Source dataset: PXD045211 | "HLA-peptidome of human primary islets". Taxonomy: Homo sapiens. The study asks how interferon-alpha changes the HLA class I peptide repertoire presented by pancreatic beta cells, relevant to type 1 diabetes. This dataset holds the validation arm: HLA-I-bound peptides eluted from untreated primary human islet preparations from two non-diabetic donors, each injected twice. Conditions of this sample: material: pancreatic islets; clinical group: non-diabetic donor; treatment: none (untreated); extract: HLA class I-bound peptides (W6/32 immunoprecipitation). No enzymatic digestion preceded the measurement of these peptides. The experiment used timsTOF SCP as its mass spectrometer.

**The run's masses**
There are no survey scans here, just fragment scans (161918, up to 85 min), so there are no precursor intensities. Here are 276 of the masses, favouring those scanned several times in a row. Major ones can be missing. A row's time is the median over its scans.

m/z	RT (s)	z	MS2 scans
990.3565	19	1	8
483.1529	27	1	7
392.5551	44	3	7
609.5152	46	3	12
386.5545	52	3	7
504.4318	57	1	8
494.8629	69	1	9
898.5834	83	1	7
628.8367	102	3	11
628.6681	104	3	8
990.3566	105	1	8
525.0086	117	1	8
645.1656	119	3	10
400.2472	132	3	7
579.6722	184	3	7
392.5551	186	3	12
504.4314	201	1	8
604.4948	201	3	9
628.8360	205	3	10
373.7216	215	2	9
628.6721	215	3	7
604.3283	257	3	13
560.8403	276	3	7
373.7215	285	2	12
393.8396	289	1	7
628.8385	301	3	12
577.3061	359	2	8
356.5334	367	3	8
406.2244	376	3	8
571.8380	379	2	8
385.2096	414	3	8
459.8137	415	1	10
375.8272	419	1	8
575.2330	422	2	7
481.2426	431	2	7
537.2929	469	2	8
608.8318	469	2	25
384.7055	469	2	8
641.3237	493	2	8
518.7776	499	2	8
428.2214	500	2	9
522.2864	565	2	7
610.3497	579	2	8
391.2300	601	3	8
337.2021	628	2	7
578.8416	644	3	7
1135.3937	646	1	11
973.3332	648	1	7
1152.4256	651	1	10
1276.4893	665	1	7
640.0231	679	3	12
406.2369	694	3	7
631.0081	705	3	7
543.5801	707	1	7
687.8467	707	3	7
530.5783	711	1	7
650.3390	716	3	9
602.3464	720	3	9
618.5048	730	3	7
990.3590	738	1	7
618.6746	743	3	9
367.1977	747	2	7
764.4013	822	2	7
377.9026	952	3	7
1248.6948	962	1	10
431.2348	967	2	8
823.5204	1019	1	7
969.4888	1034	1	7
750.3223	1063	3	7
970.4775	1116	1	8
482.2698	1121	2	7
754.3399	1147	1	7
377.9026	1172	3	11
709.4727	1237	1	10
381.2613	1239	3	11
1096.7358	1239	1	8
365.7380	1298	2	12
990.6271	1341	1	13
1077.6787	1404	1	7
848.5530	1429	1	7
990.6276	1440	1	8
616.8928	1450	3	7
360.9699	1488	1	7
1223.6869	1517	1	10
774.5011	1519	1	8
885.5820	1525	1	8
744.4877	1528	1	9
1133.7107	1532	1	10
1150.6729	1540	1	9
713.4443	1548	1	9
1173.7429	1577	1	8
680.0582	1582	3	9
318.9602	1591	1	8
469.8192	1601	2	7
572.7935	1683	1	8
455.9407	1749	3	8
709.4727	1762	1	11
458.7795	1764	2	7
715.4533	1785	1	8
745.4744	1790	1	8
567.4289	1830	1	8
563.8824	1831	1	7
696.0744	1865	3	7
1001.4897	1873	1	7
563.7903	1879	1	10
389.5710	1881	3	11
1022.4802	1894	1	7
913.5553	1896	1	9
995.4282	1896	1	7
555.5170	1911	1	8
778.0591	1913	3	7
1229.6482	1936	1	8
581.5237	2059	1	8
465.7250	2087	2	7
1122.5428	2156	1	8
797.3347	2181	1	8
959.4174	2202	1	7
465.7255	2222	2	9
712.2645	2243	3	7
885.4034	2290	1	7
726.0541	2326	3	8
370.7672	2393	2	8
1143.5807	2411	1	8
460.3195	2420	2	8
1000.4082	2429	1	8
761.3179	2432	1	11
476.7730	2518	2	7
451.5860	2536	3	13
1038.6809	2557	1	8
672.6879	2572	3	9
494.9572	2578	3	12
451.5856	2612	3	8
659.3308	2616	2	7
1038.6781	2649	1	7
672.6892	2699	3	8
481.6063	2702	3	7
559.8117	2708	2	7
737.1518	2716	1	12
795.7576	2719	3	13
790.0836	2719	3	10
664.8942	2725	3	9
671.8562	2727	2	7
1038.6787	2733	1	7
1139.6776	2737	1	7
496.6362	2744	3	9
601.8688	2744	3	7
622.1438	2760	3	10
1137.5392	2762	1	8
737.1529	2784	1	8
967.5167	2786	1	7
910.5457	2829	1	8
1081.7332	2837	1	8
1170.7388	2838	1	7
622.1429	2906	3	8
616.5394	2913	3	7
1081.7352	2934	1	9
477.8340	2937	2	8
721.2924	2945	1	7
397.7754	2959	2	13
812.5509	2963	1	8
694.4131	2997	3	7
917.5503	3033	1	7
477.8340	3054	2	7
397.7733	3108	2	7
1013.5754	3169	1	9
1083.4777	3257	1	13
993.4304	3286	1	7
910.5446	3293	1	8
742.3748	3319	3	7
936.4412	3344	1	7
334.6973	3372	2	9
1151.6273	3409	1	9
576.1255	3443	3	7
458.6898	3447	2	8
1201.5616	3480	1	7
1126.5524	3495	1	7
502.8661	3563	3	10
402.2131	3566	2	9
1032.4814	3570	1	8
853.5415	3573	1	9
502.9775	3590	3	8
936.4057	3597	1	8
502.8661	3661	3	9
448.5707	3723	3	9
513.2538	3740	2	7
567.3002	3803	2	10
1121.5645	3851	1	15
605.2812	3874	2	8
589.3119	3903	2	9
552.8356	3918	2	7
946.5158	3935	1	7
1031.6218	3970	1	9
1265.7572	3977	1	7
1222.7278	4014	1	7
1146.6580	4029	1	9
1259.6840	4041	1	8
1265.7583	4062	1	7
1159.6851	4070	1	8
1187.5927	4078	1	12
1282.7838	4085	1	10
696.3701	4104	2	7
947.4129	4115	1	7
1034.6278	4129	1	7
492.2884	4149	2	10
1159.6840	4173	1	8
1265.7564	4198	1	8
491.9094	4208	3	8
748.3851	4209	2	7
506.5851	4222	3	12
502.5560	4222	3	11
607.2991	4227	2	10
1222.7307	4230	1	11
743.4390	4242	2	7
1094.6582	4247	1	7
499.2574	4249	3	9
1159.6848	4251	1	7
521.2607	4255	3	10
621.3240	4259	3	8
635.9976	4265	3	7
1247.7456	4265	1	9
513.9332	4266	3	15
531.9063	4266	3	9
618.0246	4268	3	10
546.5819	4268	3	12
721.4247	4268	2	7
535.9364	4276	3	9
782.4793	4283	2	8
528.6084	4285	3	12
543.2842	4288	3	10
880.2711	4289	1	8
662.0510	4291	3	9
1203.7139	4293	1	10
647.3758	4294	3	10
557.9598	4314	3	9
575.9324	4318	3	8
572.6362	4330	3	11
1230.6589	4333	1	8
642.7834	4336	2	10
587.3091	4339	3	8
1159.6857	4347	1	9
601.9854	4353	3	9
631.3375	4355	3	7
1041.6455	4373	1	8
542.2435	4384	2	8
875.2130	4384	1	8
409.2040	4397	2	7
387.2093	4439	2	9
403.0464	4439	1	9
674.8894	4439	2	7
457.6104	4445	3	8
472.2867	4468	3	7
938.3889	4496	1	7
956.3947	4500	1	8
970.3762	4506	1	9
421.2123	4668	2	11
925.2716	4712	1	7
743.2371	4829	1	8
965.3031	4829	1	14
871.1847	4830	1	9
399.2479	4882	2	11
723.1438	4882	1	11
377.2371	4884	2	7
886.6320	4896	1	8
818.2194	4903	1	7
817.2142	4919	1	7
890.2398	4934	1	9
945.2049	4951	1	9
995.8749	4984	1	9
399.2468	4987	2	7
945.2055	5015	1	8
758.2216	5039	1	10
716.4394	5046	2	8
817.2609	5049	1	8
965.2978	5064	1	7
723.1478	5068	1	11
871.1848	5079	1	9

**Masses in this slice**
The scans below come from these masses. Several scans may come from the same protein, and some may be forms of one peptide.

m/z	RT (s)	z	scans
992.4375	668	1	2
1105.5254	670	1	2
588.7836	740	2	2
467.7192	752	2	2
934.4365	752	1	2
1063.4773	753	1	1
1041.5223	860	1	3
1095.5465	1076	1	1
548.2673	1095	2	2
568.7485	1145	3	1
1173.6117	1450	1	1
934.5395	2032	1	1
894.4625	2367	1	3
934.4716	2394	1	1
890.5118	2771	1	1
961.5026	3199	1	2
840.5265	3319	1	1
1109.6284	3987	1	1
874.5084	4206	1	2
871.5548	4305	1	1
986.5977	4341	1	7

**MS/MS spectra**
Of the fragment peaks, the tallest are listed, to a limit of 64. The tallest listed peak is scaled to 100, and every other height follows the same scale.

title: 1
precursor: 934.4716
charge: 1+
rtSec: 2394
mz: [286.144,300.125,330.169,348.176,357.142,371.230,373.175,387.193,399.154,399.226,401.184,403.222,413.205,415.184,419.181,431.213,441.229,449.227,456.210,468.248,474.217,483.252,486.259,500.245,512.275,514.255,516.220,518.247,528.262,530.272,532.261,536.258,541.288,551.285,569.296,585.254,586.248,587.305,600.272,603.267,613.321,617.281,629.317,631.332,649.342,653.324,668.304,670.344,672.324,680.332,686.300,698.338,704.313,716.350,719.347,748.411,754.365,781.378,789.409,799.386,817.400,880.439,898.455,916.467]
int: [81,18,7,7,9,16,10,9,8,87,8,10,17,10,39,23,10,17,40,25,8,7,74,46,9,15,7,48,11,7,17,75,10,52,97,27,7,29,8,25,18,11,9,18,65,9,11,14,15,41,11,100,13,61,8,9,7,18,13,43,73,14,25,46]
Peak assignments: 348.18 = y3, 449.23 = y4, 536.26 = y5, 649.34 = y6, 748.41 = y7, 286.14 = b3, 399.23 = b4, 486.26 = b5, 587.31 = b6, 716.35 = b7, 817.40 = b8, 330.17 = y3-H2O, 431.21 = y4-H2O, 518.25 = y5-H2O, 631.33 = y6-H2O, 468.25 = b5-H2O, 569.30 = b6-H2O, 698.34 = b7-H2O, 799.39 = b8-H2O, 371.23 = a4, 789.41 = a8, 916.47 = prec-H2O, 419.18 = int. STET
First choice: DAVISTETV
Confidence: confident
From: Translocon-associated protein subunit delta (SSR4, P51571)

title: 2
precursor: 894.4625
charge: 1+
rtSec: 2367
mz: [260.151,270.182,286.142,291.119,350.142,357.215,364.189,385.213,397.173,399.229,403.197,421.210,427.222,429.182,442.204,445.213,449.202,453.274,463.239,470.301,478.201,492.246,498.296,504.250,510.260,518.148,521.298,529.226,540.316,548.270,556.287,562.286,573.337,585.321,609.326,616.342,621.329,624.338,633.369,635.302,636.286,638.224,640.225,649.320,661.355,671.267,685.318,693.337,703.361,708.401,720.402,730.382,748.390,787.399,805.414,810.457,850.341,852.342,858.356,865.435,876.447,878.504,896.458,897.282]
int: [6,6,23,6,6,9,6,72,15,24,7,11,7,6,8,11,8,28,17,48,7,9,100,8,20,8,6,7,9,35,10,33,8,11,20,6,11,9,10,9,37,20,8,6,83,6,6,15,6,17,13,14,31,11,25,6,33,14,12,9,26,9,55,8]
Peak assignments: 397.17 = y4, 510.26 = y5, 609.33 = y6, 708.40 = y7, 286.14 = b3, 385.21 = b4, 498.30 = b5, 661.36 = b6, 748.39 = b7, 805.41 = b8, 492.25 = y5-H2O, 730.38 = b7-H2O, 787.40 = b8-H2O, 357.22 = a4, 470.30 = a5, 633.37 = a6, 720.40 = a7, 876.45 = prec-H2O, 364.19 = int. LYS, 421.21 = int. LYSG
First choice: GEVVLYSGA
Confidence: confident
From: Valine--tRNA ligase (VARS1, P26640)

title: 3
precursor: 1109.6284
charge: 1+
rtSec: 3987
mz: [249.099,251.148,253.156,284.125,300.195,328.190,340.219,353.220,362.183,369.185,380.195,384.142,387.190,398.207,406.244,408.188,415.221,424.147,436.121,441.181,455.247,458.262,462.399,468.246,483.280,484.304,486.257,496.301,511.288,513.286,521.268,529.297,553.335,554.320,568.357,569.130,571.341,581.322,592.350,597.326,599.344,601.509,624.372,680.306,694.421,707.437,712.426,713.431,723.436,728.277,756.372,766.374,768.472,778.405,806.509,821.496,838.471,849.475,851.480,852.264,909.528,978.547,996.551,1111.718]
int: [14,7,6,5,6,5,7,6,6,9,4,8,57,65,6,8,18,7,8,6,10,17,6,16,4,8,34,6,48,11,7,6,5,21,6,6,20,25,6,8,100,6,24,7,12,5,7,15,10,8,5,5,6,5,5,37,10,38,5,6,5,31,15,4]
Peak assignments: 398.21 = y3, 511.29 = y4, 624.37 = y5, 723.44 = y6, 838.47 = y7, 387.19 = b4, 486.26 = b5, 599.34 = b6, 712.43 = b7, 849.48 = b8, 978.55 = b9, 380.20 = y3-H2O, 468.25 = b5-H2O, 581.32 = b6-H2O, 694.42 = b7-H2O, 458.26 = a5, 571.34 = a6, 821.50 = a8, 251.15 = int. IH, 328.19 = int. DVI
First choice: SLADVIIHEI
Confidence: confident
From: Aminopeptidase B (RNPEP, Q9H4A4)

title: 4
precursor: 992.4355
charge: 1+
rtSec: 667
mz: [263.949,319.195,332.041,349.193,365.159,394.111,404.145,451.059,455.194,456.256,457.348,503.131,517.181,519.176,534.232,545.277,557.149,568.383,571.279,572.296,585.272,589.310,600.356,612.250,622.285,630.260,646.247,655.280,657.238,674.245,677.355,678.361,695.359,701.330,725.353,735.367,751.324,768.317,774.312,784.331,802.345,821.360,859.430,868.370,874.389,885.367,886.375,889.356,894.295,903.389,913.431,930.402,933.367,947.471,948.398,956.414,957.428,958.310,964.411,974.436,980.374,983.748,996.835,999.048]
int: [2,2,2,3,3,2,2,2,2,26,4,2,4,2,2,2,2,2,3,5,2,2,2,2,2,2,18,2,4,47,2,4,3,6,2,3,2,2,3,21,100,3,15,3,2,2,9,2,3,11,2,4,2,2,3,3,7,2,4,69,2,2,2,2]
Peak assignments: 319.20 = y3, 456.26 = y4, 571.28 = y5, 674.25 = b5, 802.35 = b6, 903.39 = b7, 519.18 = b4-H2O, 784.33 = b6-H2O, 885.37 = b7-H2O, 886.38 = b7-NH3, 646.25 = a5, 974.44 = prec-H2O
First choice: EYEDHKTA
Confidence: confident
From: Heterogeneous nuclear ribonucleoprotein Q (SYNCRIP, O60506)

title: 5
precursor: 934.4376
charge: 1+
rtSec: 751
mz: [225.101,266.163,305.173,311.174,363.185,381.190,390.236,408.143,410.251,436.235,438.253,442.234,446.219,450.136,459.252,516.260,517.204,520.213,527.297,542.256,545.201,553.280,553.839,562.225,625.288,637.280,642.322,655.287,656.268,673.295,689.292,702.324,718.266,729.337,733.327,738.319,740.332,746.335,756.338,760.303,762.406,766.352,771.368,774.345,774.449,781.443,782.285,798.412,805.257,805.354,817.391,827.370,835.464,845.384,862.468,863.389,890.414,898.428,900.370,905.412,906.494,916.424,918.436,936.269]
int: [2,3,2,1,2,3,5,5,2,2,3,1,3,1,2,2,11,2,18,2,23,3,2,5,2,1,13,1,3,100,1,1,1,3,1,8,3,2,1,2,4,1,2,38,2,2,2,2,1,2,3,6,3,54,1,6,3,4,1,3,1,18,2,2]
Peak assignments: 390.24 = y4, 527.30 = y5, 642.32 = y6, 771.37 = y7, 408.14 = b3, 545.20 = b4, 673.30 = b5, 774.35 = b6, 845.38 = b7, 625.29 = y6-NH3, 655.29 = b5-H2O, 656.27 = b5-NH3, 756.34 = b6-H2O, 827.37 = b7-H2O, 517.20 = a4, 817.39 = a7, 916.42 = prec-H2O, 266.16 = int. HK, 381.19 = int. DHK, 438.25 = int. HKTA
First choice: YEDHKTAA
Confidence: confident
From: Heterogeneous nuclear ribonucleoprotein Q (SYNCRIP, O60506)

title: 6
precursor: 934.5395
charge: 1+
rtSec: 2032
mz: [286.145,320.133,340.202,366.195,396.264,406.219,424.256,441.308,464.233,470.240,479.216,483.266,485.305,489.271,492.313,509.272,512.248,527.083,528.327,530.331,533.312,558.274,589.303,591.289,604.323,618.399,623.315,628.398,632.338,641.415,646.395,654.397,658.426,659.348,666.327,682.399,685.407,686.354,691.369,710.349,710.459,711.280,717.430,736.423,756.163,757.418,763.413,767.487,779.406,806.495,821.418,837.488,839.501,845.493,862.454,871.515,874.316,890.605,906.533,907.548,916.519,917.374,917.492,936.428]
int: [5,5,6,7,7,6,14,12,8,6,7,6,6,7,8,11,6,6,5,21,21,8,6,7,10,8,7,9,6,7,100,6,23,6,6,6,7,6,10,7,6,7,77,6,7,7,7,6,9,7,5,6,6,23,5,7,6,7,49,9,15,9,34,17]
Peak assignments: 530.33 = y5, 658.43 = y6, 533.31 = b4, 646.40 = b5, 717.43 = b6, 845.49 = b7, 618.40 = a5, 916.52 = prec-H2O
First choice: FEKKLAQA
Confidence: confident
From: Ankyrin repeat and LEM domain-containing protein 2 (ANKLE2, Q86XL3)

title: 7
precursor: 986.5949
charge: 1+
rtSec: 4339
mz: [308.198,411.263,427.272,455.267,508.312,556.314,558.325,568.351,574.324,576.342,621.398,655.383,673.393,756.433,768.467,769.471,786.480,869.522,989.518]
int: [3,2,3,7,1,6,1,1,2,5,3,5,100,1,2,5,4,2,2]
Peak assignments: 576.34 = y5, 673.39 = y6, 786.48 = y7, 411.26 = b4, 508.31 = b5, 621.40 = b6, 768.47 = b7, 869.52 = b8, 558.33 = y5-H2O, 655.38 = y6-H2O, 308.20 = int. IPP, 455.27 = int. PPLF, 556.31 = int. PPLFT
First choice: SIIPPLFTV
Confidence: confident
From: Translocon-associated protein subunit delta (SSR4, P51571)

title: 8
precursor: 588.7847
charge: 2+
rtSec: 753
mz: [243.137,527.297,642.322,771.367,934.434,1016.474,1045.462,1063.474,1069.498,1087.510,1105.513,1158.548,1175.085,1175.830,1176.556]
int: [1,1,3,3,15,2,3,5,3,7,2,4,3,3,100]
Relative to scan 5, this peptide measures about 242.12 Da heavier. The peaks in common include that scan's y5, y6 and y7. Shifted by that mass: scan 5's b6 to 1016.47 (b8 here), b7 to 1087.51 (b9 here).
Peak assignments: 527.30 = y5, 642.32 = y6, 771.37 = y7, 934.43 = y8, 1063.47 = y9, 243.14 = b2, 1016.47 = b8, 1087.51 = b9, 1045.46 = y9-H2O, 1069.50 = b9-H2O, 1176.56 = prec
First choice: LEYEDHKTAA
Confidence: confident
From: Heterogeneous nuclear ribonucleoprotein Q (SYNCRIP, O60506)

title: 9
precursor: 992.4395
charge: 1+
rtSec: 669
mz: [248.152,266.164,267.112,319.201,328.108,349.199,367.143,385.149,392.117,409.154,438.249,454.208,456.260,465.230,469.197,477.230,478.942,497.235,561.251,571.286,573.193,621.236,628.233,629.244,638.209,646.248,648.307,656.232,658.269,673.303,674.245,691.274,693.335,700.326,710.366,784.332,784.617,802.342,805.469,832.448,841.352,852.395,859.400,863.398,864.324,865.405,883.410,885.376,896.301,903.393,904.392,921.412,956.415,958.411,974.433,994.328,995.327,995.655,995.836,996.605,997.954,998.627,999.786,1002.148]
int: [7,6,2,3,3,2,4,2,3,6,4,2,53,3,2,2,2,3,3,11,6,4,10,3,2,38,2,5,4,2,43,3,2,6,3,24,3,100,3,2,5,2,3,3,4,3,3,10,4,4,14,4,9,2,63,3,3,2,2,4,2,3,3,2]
Same precursor as scan 4 and at about the same time. Recurring here: that scan's b5, b6, b7, y3, y4 and y5.
Peak assignments: 319.20 = y3, 456.26 = y4, 571.29 = y5, 700.33 = y6, 863.40 = y7, 674.25 = b5, 802.34 = b6, 903.39 = b7, 438.25 = y4-H2O, 656.23 = b5-H2O, 784.33 = b6-H2O, 885.38 = b7-H2O, 646.25 = a5, 974.43 = prec-H2O, 266.16 = int. HK
First choice: EYEDHKTA
Confidence: confident
From: Heterogeneous nuclear ribonucleoprotein Q (SYNCRIP, O60506)

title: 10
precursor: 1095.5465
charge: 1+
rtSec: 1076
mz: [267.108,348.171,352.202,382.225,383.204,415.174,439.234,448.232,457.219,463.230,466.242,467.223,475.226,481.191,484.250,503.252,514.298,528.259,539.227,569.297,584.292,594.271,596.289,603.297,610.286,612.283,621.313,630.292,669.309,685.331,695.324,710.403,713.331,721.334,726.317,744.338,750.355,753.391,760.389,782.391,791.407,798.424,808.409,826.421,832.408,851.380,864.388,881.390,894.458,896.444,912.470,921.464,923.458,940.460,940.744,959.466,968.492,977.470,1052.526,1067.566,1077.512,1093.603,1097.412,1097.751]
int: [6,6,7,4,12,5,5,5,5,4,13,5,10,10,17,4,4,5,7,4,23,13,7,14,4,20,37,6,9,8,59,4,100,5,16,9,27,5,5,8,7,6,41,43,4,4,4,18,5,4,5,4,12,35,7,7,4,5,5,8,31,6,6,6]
Peak assignments: 383.20 = y3, 484.25 = y4, 621.31 = y5, 750.36 = y6, 881.39 = y7, 475.23 = b4, 612.28 = b5, 713.33 = b6, 826.42 = b7, 940.46 = b8, 466.24 = y4-H2O, 467.22 = y4-NH3, 603.30 = y5-H2O, 457.22 = b4-H2O, 594.27 = b5-H2O, 695.32 = b6-H2O, 808.41 = b7-H2O, 584.29 = a5, 685.33 = a6, 798.42 = a7, 912.47 = a8, 1077.51 = prec-H2O, 267.11 = int. EH, 352.20 = int. HTL
First choice: TIMEHTLNH
Confidence: confident
From: Carboxypeptidase A1 (CPA1, P15085) (or a close relative)

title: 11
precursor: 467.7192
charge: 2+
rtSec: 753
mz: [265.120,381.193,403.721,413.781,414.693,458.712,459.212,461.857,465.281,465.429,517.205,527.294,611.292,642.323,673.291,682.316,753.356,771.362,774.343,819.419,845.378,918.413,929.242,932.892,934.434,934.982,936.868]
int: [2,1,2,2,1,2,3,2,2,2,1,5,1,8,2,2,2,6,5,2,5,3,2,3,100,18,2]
Same neutral mass as scan 5, in a different charge state and at about the same time. Shared peaks include scan 5's b5, b6, b7, y5, y6 and y7.
Peak assignments: 527.29 = y5, 642.32 = y6, 771.36 = y7, 673.29 = b5, 774.34 = b6, 845.38 = b7, 753.36 = y7-H2O, 265.12 = a2, 458.71 = prec-H2O++, 934.43 = prec, 381.19 = int. DHK
First choice: YEDHKTAA
Confidence: confident
From: Heterogeneous nuclear ribonucleoprotein Q (SYNCRIP, O60506)

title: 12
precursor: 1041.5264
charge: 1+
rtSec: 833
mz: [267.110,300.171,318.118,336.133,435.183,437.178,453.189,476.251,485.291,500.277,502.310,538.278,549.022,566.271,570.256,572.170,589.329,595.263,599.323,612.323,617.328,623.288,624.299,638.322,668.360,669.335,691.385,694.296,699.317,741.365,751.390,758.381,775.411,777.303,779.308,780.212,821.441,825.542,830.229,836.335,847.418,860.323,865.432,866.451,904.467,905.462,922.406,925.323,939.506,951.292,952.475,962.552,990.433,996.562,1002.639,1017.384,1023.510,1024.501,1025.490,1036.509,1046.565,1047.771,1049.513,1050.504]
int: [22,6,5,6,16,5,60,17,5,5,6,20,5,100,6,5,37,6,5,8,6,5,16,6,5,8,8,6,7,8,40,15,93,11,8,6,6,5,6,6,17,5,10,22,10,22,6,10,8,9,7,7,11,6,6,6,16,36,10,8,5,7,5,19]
Peak assignments: 476.25 = y5, 589.33 = y6, 775.41 = y7, 904.47 = y8, 267.11 = b2, 453.19 = b3, 566.27 = b4, 623.29 = b5, 751.39 = b6, 865.43 = b7, 952.48 = b8, 758.38 = y7-NH3, 847.42 = b7-H2O, 538.28 = a4, 1023.51 = prec-H2O, 1024.50 = prec-NH3, 300.17 = int. WI, 485.29 = int. WIGK, 1025.49 = prec-NH3 isotope
First choice: HEWIGKNSA
Confidence: confident
From: E3 ubiquitin-protein ligase Midline-1 (MID1, O15344)

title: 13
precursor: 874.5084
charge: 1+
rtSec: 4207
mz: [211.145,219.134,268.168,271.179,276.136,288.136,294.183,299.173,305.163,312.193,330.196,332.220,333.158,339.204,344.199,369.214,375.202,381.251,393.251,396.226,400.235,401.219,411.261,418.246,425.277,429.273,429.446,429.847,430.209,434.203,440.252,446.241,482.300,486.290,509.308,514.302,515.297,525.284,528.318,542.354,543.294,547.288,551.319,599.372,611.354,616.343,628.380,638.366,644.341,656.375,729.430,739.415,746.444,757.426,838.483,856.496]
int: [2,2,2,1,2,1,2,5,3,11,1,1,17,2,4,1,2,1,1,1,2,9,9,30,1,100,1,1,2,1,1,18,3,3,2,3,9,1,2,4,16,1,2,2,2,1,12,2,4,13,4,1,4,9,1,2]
Peak assignments: 219.13 = y2, 332.22 = y3, 429.27 = y4, 542.35 = y5, 599.37 = y6, 746.44 = y7, 276.14 = b3, 333.16 = b4, 446.24 = b5, 543.29 = b6, 656.38 = b7, 757.43 = b8, 411.26 = y4-H2O, 525.28 = b6-H2O, 638.37 = b7-H2O, 739.42 = b8-H2O, 305.16 = a4, 418.25 = a5, 515.30 = a6, 628.38 = a7, 729.43 = a8, 856.50 = prec-H2O, 211.15 = int. LP, 268.17 = int. GLP, 294.18 = int. PIT-H2O, 312.19 = int. PIT, 381.25 = int. GLPI, 425.28 = int. LPIT
First choice: GAFGLPITV
Confidence: confident
From: Glutathione S-transferase kappa 1 (GSTK1, Q9Y2Q3)

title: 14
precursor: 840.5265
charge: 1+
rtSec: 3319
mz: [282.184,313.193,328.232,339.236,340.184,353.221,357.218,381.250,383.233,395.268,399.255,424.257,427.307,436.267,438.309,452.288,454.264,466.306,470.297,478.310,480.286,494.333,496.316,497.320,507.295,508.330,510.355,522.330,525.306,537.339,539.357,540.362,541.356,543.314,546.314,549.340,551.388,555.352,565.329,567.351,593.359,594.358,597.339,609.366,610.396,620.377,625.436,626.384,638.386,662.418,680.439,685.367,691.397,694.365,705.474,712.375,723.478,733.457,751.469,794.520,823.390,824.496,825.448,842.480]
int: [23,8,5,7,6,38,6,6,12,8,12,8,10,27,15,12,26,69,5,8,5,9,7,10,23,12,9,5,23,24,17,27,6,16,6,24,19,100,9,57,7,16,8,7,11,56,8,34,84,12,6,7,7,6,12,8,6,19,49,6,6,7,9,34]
Peak assignments: 555.35 = y6, 626.38 = y7, 383.23 = b4, 454.26 = b5, 567.35 = b6, 638.39 = b7, 751.47 = b8, 549.34 = b6-H2O, 620.38 = b7-H2O, 733.46 = b8-H2O, 539.36 = a6, 610.40 = a7, 723.48 = a8, 282.18 = int. PAL, 353.22 = int. APAL, 466.31 = int. PALAL
First choice: LTAPALALA
Confidence: possible
Could also be: TLALAPALA - unlikely
From: Amyloid beta precursor like protein 2 (APLP2, Q06481), if the peptide is right

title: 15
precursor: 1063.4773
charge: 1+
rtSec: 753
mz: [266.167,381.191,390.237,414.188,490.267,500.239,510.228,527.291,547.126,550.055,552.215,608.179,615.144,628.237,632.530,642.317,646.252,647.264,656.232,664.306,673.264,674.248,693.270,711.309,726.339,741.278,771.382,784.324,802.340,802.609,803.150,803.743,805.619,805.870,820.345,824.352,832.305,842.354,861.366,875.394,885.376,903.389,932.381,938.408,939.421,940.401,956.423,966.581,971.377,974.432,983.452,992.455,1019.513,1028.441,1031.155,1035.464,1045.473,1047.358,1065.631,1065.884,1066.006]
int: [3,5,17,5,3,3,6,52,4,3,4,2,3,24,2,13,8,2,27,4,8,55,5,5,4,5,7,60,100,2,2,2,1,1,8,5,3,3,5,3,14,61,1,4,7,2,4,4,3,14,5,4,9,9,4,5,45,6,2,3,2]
Against scan 9, this peptide measures about 71.04 Da heavier. Shared peaks include that scan's b5, b6 and b7. Moved by the same mass: scan 9's y3 to 390.24 (y4 here), y4 to 527.29 (y5 here), y5 to 642.32 (y6 here), y6 to 771.38 (y7 here).
Peak assignments: 390.24 = y4, 527.29 = y5, 642.32 = y6, 771.38 = y7, 674.25 = b5, 802.34 = b6, 903.39 = b7, 974.43 = b8, 656.23 = b5-H2O, 784.32 = b6-H2O, 885.38 = b7-H2O, 956.42 = b8-H2O, 646.25 = a5, 875.39 = a7, 1045.47 = prec-H2O, 266.17 = int. HK, 381.19 = int. DHK, 510.23 = int. EDHK, 647.26 = a5 isotope
First choice: EYEDHKTAA
Confidence: confident
From: Heterogeneous nuclear ribonucleoprotein Q (SYNCRIP, O60506)

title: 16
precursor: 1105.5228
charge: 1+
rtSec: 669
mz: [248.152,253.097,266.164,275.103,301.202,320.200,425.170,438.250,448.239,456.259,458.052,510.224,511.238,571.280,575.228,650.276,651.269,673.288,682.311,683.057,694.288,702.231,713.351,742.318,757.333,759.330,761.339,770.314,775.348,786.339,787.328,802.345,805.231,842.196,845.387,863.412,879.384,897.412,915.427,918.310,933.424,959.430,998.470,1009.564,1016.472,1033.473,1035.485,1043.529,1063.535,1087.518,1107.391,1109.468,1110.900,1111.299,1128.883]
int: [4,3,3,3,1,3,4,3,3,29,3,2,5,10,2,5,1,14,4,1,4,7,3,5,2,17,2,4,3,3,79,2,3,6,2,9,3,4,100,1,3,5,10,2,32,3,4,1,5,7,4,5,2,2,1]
Compared with scan 8, this peptide measures about 71.04 Da lighter. The peaks in common include that scan's b8. Shifted by that mass: scan 8's y5 to 456.26 (y4 here), y6 to 571.28 (y5 here).
Peak assignments: 456.26 = y4, 571.28 = y5, 650.28 = b5, 787.33 = b6, 915.43 = b7, 1016.47 = b8, 438.25 = y4-H2O, 682.31 = y6-H2O, 845.39 = y7-H2O, 897.41 = b7-H2O, 998.47 = b8-H2O, 759.33 = a6, 1087.52 = prec-H2O, 253.10 = int. DH, 266.16 = int. HK, 651.27 = b5 isotope
First choice: LEYEDHKTA
Confidence: confident
From: Heterogeneous nuclear ribonucleoprotein Q (SYNCRIP, O60506)

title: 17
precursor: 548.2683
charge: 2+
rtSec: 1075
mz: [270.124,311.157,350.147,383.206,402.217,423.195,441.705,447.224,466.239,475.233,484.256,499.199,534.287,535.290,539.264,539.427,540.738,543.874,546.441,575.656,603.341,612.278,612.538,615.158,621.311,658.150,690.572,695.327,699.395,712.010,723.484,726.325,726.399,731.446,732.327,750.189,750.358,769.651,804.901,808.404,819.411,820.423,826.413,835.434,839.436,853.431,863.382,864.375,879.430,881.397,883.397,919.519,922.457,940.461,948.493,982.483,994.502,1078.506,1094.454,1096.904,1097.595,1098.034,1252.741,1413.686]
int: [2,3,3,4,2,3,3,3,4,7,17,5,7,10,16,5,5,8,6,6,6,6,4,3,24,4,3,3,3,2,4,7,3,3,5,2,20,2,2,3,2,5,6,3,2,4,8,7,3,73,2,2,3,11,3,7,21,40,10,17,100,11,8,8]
The same neutral mass as scan 10, at another charge and at about the same time. Recurring here: scan 10's b5, b7, b8, y3, y4, y5, y6 and y7.
Peak assignments: 270.12 = y2, 383.21 = y3, 484.26 = y4, 621.31 = y5, 311.16 = y5++, 750.36 = y6, 881.40 = y7, 994.50 = y8, 475.23 = b4, 612.28 = b5, 826.41 = b7, 940.46 = b8, 466.24 = y4-H2O, 732.33 = y6-H2O, 863.38 = y7-H2O, 864.38 = y7-NH3, 695.33 = b6-H2O, 808.40 = b7-H2O, 922.46 = b8-H2O, 447.22 = a4, 539.26 = prec-H2O++, 499.20 = int. MEHT
First choice: TIMEHTLNH
Confidence: confident
From: Carboxypeptidase A1 (CPA1, P15085) (or a close relative)

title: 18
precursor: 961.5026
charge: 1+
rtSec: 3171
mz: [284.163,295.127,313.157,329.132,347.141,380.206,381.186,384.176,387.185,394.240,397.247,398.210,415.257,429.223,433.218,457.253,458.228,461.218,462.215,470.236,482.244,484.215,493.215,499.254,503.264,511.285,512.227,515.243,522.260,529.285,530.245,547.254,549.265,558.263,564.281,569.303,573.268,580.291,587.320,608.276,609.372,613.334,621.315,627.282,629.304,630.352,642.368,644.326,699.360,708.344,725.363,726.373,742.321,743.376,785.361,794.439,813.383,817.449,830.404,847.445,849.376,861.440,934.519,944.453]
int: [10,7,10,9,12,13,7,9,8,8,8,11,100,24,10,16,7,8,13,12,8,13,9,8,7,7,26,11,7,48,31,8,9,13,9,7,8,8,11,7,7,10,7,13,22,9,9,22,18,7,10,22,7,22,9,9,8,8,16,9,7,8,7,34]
Peak assignments: 415.26 = y4, 529.29 = y5, 630.35 = y6, 433.22 = b4, 547.25 = b5, 644.33 = b6, 743.38 = b7, 830.40 = b8, 397.25 = y4-H2O, 511.29 = y5-H2O, 613.33 = y6-NH3, 530.25 = b5-NH3, 627.28 = b6-NH3, 725.36 = b7-H2O, 726.37 = b7-NH3, 813.38 = b8-NH3, 944.45 = prec-NH3, 284.16 = int. PVS, 313.16 = int. TNP, 329.13 = int. MTN-H2O, 347.14 = int. MTN, 398.21 = int. NPVS
First choice: SLMTNPVSI
Confidence: confident
From: E3 ubiquitin-protein ligase TRIM38 (TRIM38, O00635)

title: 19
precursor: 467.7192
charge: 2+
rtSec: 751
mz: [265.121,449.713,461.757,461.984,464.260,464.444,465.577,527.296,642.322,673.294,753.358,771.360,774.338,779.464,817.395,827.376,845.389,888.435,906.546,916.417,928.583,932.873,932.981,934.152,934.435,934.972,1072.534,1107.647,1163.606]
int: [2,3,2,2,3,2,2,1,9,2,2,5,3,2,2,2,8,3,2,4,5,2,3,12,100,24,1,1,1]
The same precursor as scan 11 and at about the same time. Shared peaks include that scan's b5, b6, b7, y5, y6 and y7.
Peak assignments: 527.30 = y5, 642.32 = y6, 771.36 = y7, 673.29 = b5, 774.34 = b6, 845.39 = b7, 753.36 = y7-H2O, 827.38 = b7-H2O, 265.12 = a2, 817.40 = a7, 934.44 = prec
First choice: YEDHKTAA
Confidence: confident
From: Heterogeneous nuclear ribonucleoprotein Q (SYNCRIP, O60506)

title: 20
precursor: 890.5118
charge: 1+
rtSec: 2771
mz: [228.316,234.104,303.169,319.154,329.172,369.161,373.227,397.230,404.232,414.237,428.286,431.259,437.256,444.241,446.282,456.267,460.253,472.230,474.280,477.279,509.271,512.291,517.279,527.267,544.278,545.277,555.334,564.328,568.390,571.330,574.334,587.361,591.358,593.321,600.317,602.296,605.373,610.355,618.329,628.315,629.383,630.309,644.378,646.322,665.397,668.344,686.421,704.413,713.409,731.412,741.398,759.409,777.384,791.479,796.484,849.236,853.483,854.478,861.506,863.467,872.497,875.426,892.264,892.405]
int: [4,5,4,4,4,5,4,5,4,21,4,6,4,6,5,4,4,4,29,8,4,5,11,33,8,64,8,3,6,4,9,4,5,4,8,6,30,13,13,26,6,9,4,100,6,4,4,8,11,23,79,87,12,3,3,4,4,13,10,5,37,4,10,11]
Peak assignments: 477.28 = y4, 605.37 = y5, 414.24 = b4, 545.28 = b5, 646.32 = b6, 759.41 = b7, 587.36 = y5-H2O, 686.42 = y6-H2O, 527.27 = b5-H2O, 628.32 = b6-H2O, 741.40 = b7-H2O, 517.28 = a5, 618.33 = a6, 731.41 = a7, 872.50 = prec-H2O, 460.25 = int. VKMT, 474.28 = int. KMTI
First choice: DAVKMTII
Confidence: confident
From: Plakophilin-4 (PKP4, Q99569)

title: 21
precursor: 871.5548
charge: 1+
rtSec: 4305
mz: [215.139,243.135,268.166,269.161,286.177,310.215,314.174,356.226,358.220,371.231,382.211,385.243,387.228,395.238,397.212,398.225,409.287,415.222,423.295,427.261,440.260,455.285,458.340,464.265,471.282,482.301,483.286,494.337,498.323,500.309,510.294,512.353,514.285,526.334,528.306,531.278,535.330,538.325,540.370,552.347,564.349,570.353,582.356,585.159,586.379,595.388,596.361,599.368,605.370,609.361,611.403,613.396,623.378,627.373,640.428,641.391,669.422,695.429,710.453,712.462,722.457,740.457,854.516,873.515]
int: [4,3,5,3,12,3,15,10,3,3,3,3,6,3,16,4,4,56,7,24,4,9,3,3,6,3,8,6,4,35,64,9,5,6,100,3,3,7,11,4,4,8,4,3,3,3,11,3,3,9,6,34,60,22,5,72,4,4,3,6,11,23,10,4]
Peak assignments: 586.38 = y5, 215.14 = b2, 286.18 = b3, 415.22 = b4, 528.31 = b5, 641.39 = b6, 740.46 = b7, 397.21 = b4-H2O, 510.29 = b5-H2O, 623.38 = b6-H2O, 722.46 = b7-H2O, 387.23 = a4, 500.31 = a5, 613.40 = a6, 712.46 = a7, 854.52 = prec-NH3, 243.14 = int. EL, 314.17 = int. LAE, 427.26 = int. LAEL, 455.29 = int. ELLV
First choice: TLAELLVL
Confidence: confident
From: Transmembrane emp24 domain-containing protein 2 (TMED2, Q15363)

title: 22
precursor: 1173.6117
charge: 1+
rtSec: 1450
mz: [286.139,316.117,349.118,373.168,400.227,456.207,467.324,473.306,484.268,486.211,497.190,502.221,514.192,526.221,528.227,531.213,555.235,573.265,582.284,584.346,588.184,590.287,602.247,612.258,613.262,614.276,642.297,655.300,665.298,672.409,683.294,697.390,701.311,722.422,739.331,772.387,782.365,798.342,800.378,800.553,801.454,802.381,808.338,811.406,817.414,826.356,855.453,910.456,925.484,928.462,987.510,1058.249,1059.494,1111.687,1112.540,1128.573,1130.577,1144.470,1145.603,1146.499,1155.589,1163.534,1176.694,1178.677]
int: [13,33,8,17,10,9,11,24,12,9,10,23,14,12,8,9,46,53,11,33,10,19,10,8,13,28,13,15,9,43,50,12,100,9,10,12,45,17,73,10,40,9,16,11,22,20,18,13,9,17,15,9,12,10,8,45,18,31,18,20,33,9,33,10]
Peak assignments: 473.31 = y4, 672.41 = y6, 801.45 = y7, 987.51 = y9, 373.17 = b4, 502.22 = b5, 573.27 = b6, 701.31 = b7, 800.38 = b8, 928.46 = b9, 584.35 = y5-NH3, 555.24 = b6-H2O, 683.29 = b7-H2O, 782.37 = b8-H2O, 910.46 = b9-H2O, 772.39 = a8, 1155.59 = prec-H2O, 286.14 = int. VAD, 316.12 = int. ADE
First choice: SVADEAQVQKV
Confidence: confident
From: Carboxypeptidase A1 (CPA1, P15085)

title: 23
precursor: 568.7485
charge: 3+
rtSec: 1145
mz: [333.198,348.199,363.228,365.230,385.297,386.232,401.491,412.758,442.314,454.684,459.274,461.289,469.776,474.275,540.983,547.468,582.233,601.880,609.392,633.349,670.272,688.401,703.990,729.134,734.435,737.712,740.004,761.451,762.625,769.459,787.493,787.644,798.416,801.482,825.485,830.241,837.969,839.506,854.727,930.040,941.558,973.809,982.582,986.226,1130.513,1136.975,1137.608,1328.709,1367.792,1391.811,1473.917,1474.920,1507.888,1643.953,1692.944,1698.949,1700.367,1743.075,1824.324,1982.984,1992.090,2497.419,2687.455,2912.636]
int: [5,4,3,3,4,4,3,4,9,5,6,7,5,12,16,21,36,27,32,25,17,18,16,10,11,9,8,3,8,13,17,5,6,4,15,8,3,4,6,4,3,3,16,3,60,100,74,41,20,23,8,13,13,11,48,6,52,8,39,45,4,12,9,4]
Peak assignments: none
First choice: unknown

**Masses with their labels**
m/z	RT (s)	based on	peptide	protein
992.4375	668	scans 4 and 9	EYEDHKTA	SYNCRIP
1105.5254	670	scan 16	LEYEDHKTA	SYNCRIP
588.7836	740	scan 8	LEYEDHKTAA	SYNCRIP
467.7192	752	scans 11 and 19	YEDHKTAA	SYNCRIP
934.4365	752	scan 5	YEDHKTAA	SYNCRIP
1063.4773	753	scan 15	EYEDHKTAA	SYNCRIP
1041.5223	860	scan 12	HEWIGKNSA	MID1
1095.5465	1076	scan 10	TIMEHTLNH	CPA1 (or a close relative)
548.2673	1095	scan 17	TIMEHTLNH	CPA1 (or a close relative)
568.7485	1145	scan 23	unassigned	-
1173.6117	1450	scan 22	SVADEAQVQKV	CPA1
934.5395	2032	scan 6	FEKKLAQA	ANKLE2
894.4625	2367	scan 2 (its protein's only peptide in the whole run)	GEVVLYSGA	VARS1 (rests on one peptide)
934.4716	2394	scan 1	DAVISTETV	SSR4
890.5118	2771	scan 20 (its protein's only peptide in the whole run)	DAVKMTII	PKP4 (rests on one peptide)
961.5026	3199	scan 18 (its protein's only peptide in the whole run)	SLMTNPVSI	TRIM38 (rests on one peptide)
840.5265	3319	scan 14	LTAPALALA (uncertain)	APLP2, if the peptide is right
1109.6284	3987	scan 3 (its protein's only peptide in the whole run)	SLADVIIHEI	RNPEP (rests on one peptide)
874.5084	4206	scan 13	GAFGLPITV	GSTK1
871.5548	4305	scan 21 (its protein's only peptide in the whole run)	TLAELLVL	TMED2 (rests on one peptide)
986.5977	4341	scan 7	SIIPPLFTV	SSR4

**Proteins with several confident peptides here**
- Scans 1 and 7: 2 peptides of Translocon-associated protein subunit delta (SSR4, P51571). These scans cover residues 40-48 and 126-134 of its 173 residues.
- Scans 4, 5, 8, 9, 11, 15, 16 and 19: 5 peptides of Heterogeneous nuclear ribonucleoprotein Q (SYNCRIP, O60506). These scans cover residues 291-300 of its 623 residues.
- Scans 10, 17 and 22: 2 peptides of Carboxypeptidase A1 (CPA1, P15085). These scans cover residues 29-39 and 409-417 of its 419 residues. 1 of the peptides could also come from a close relative.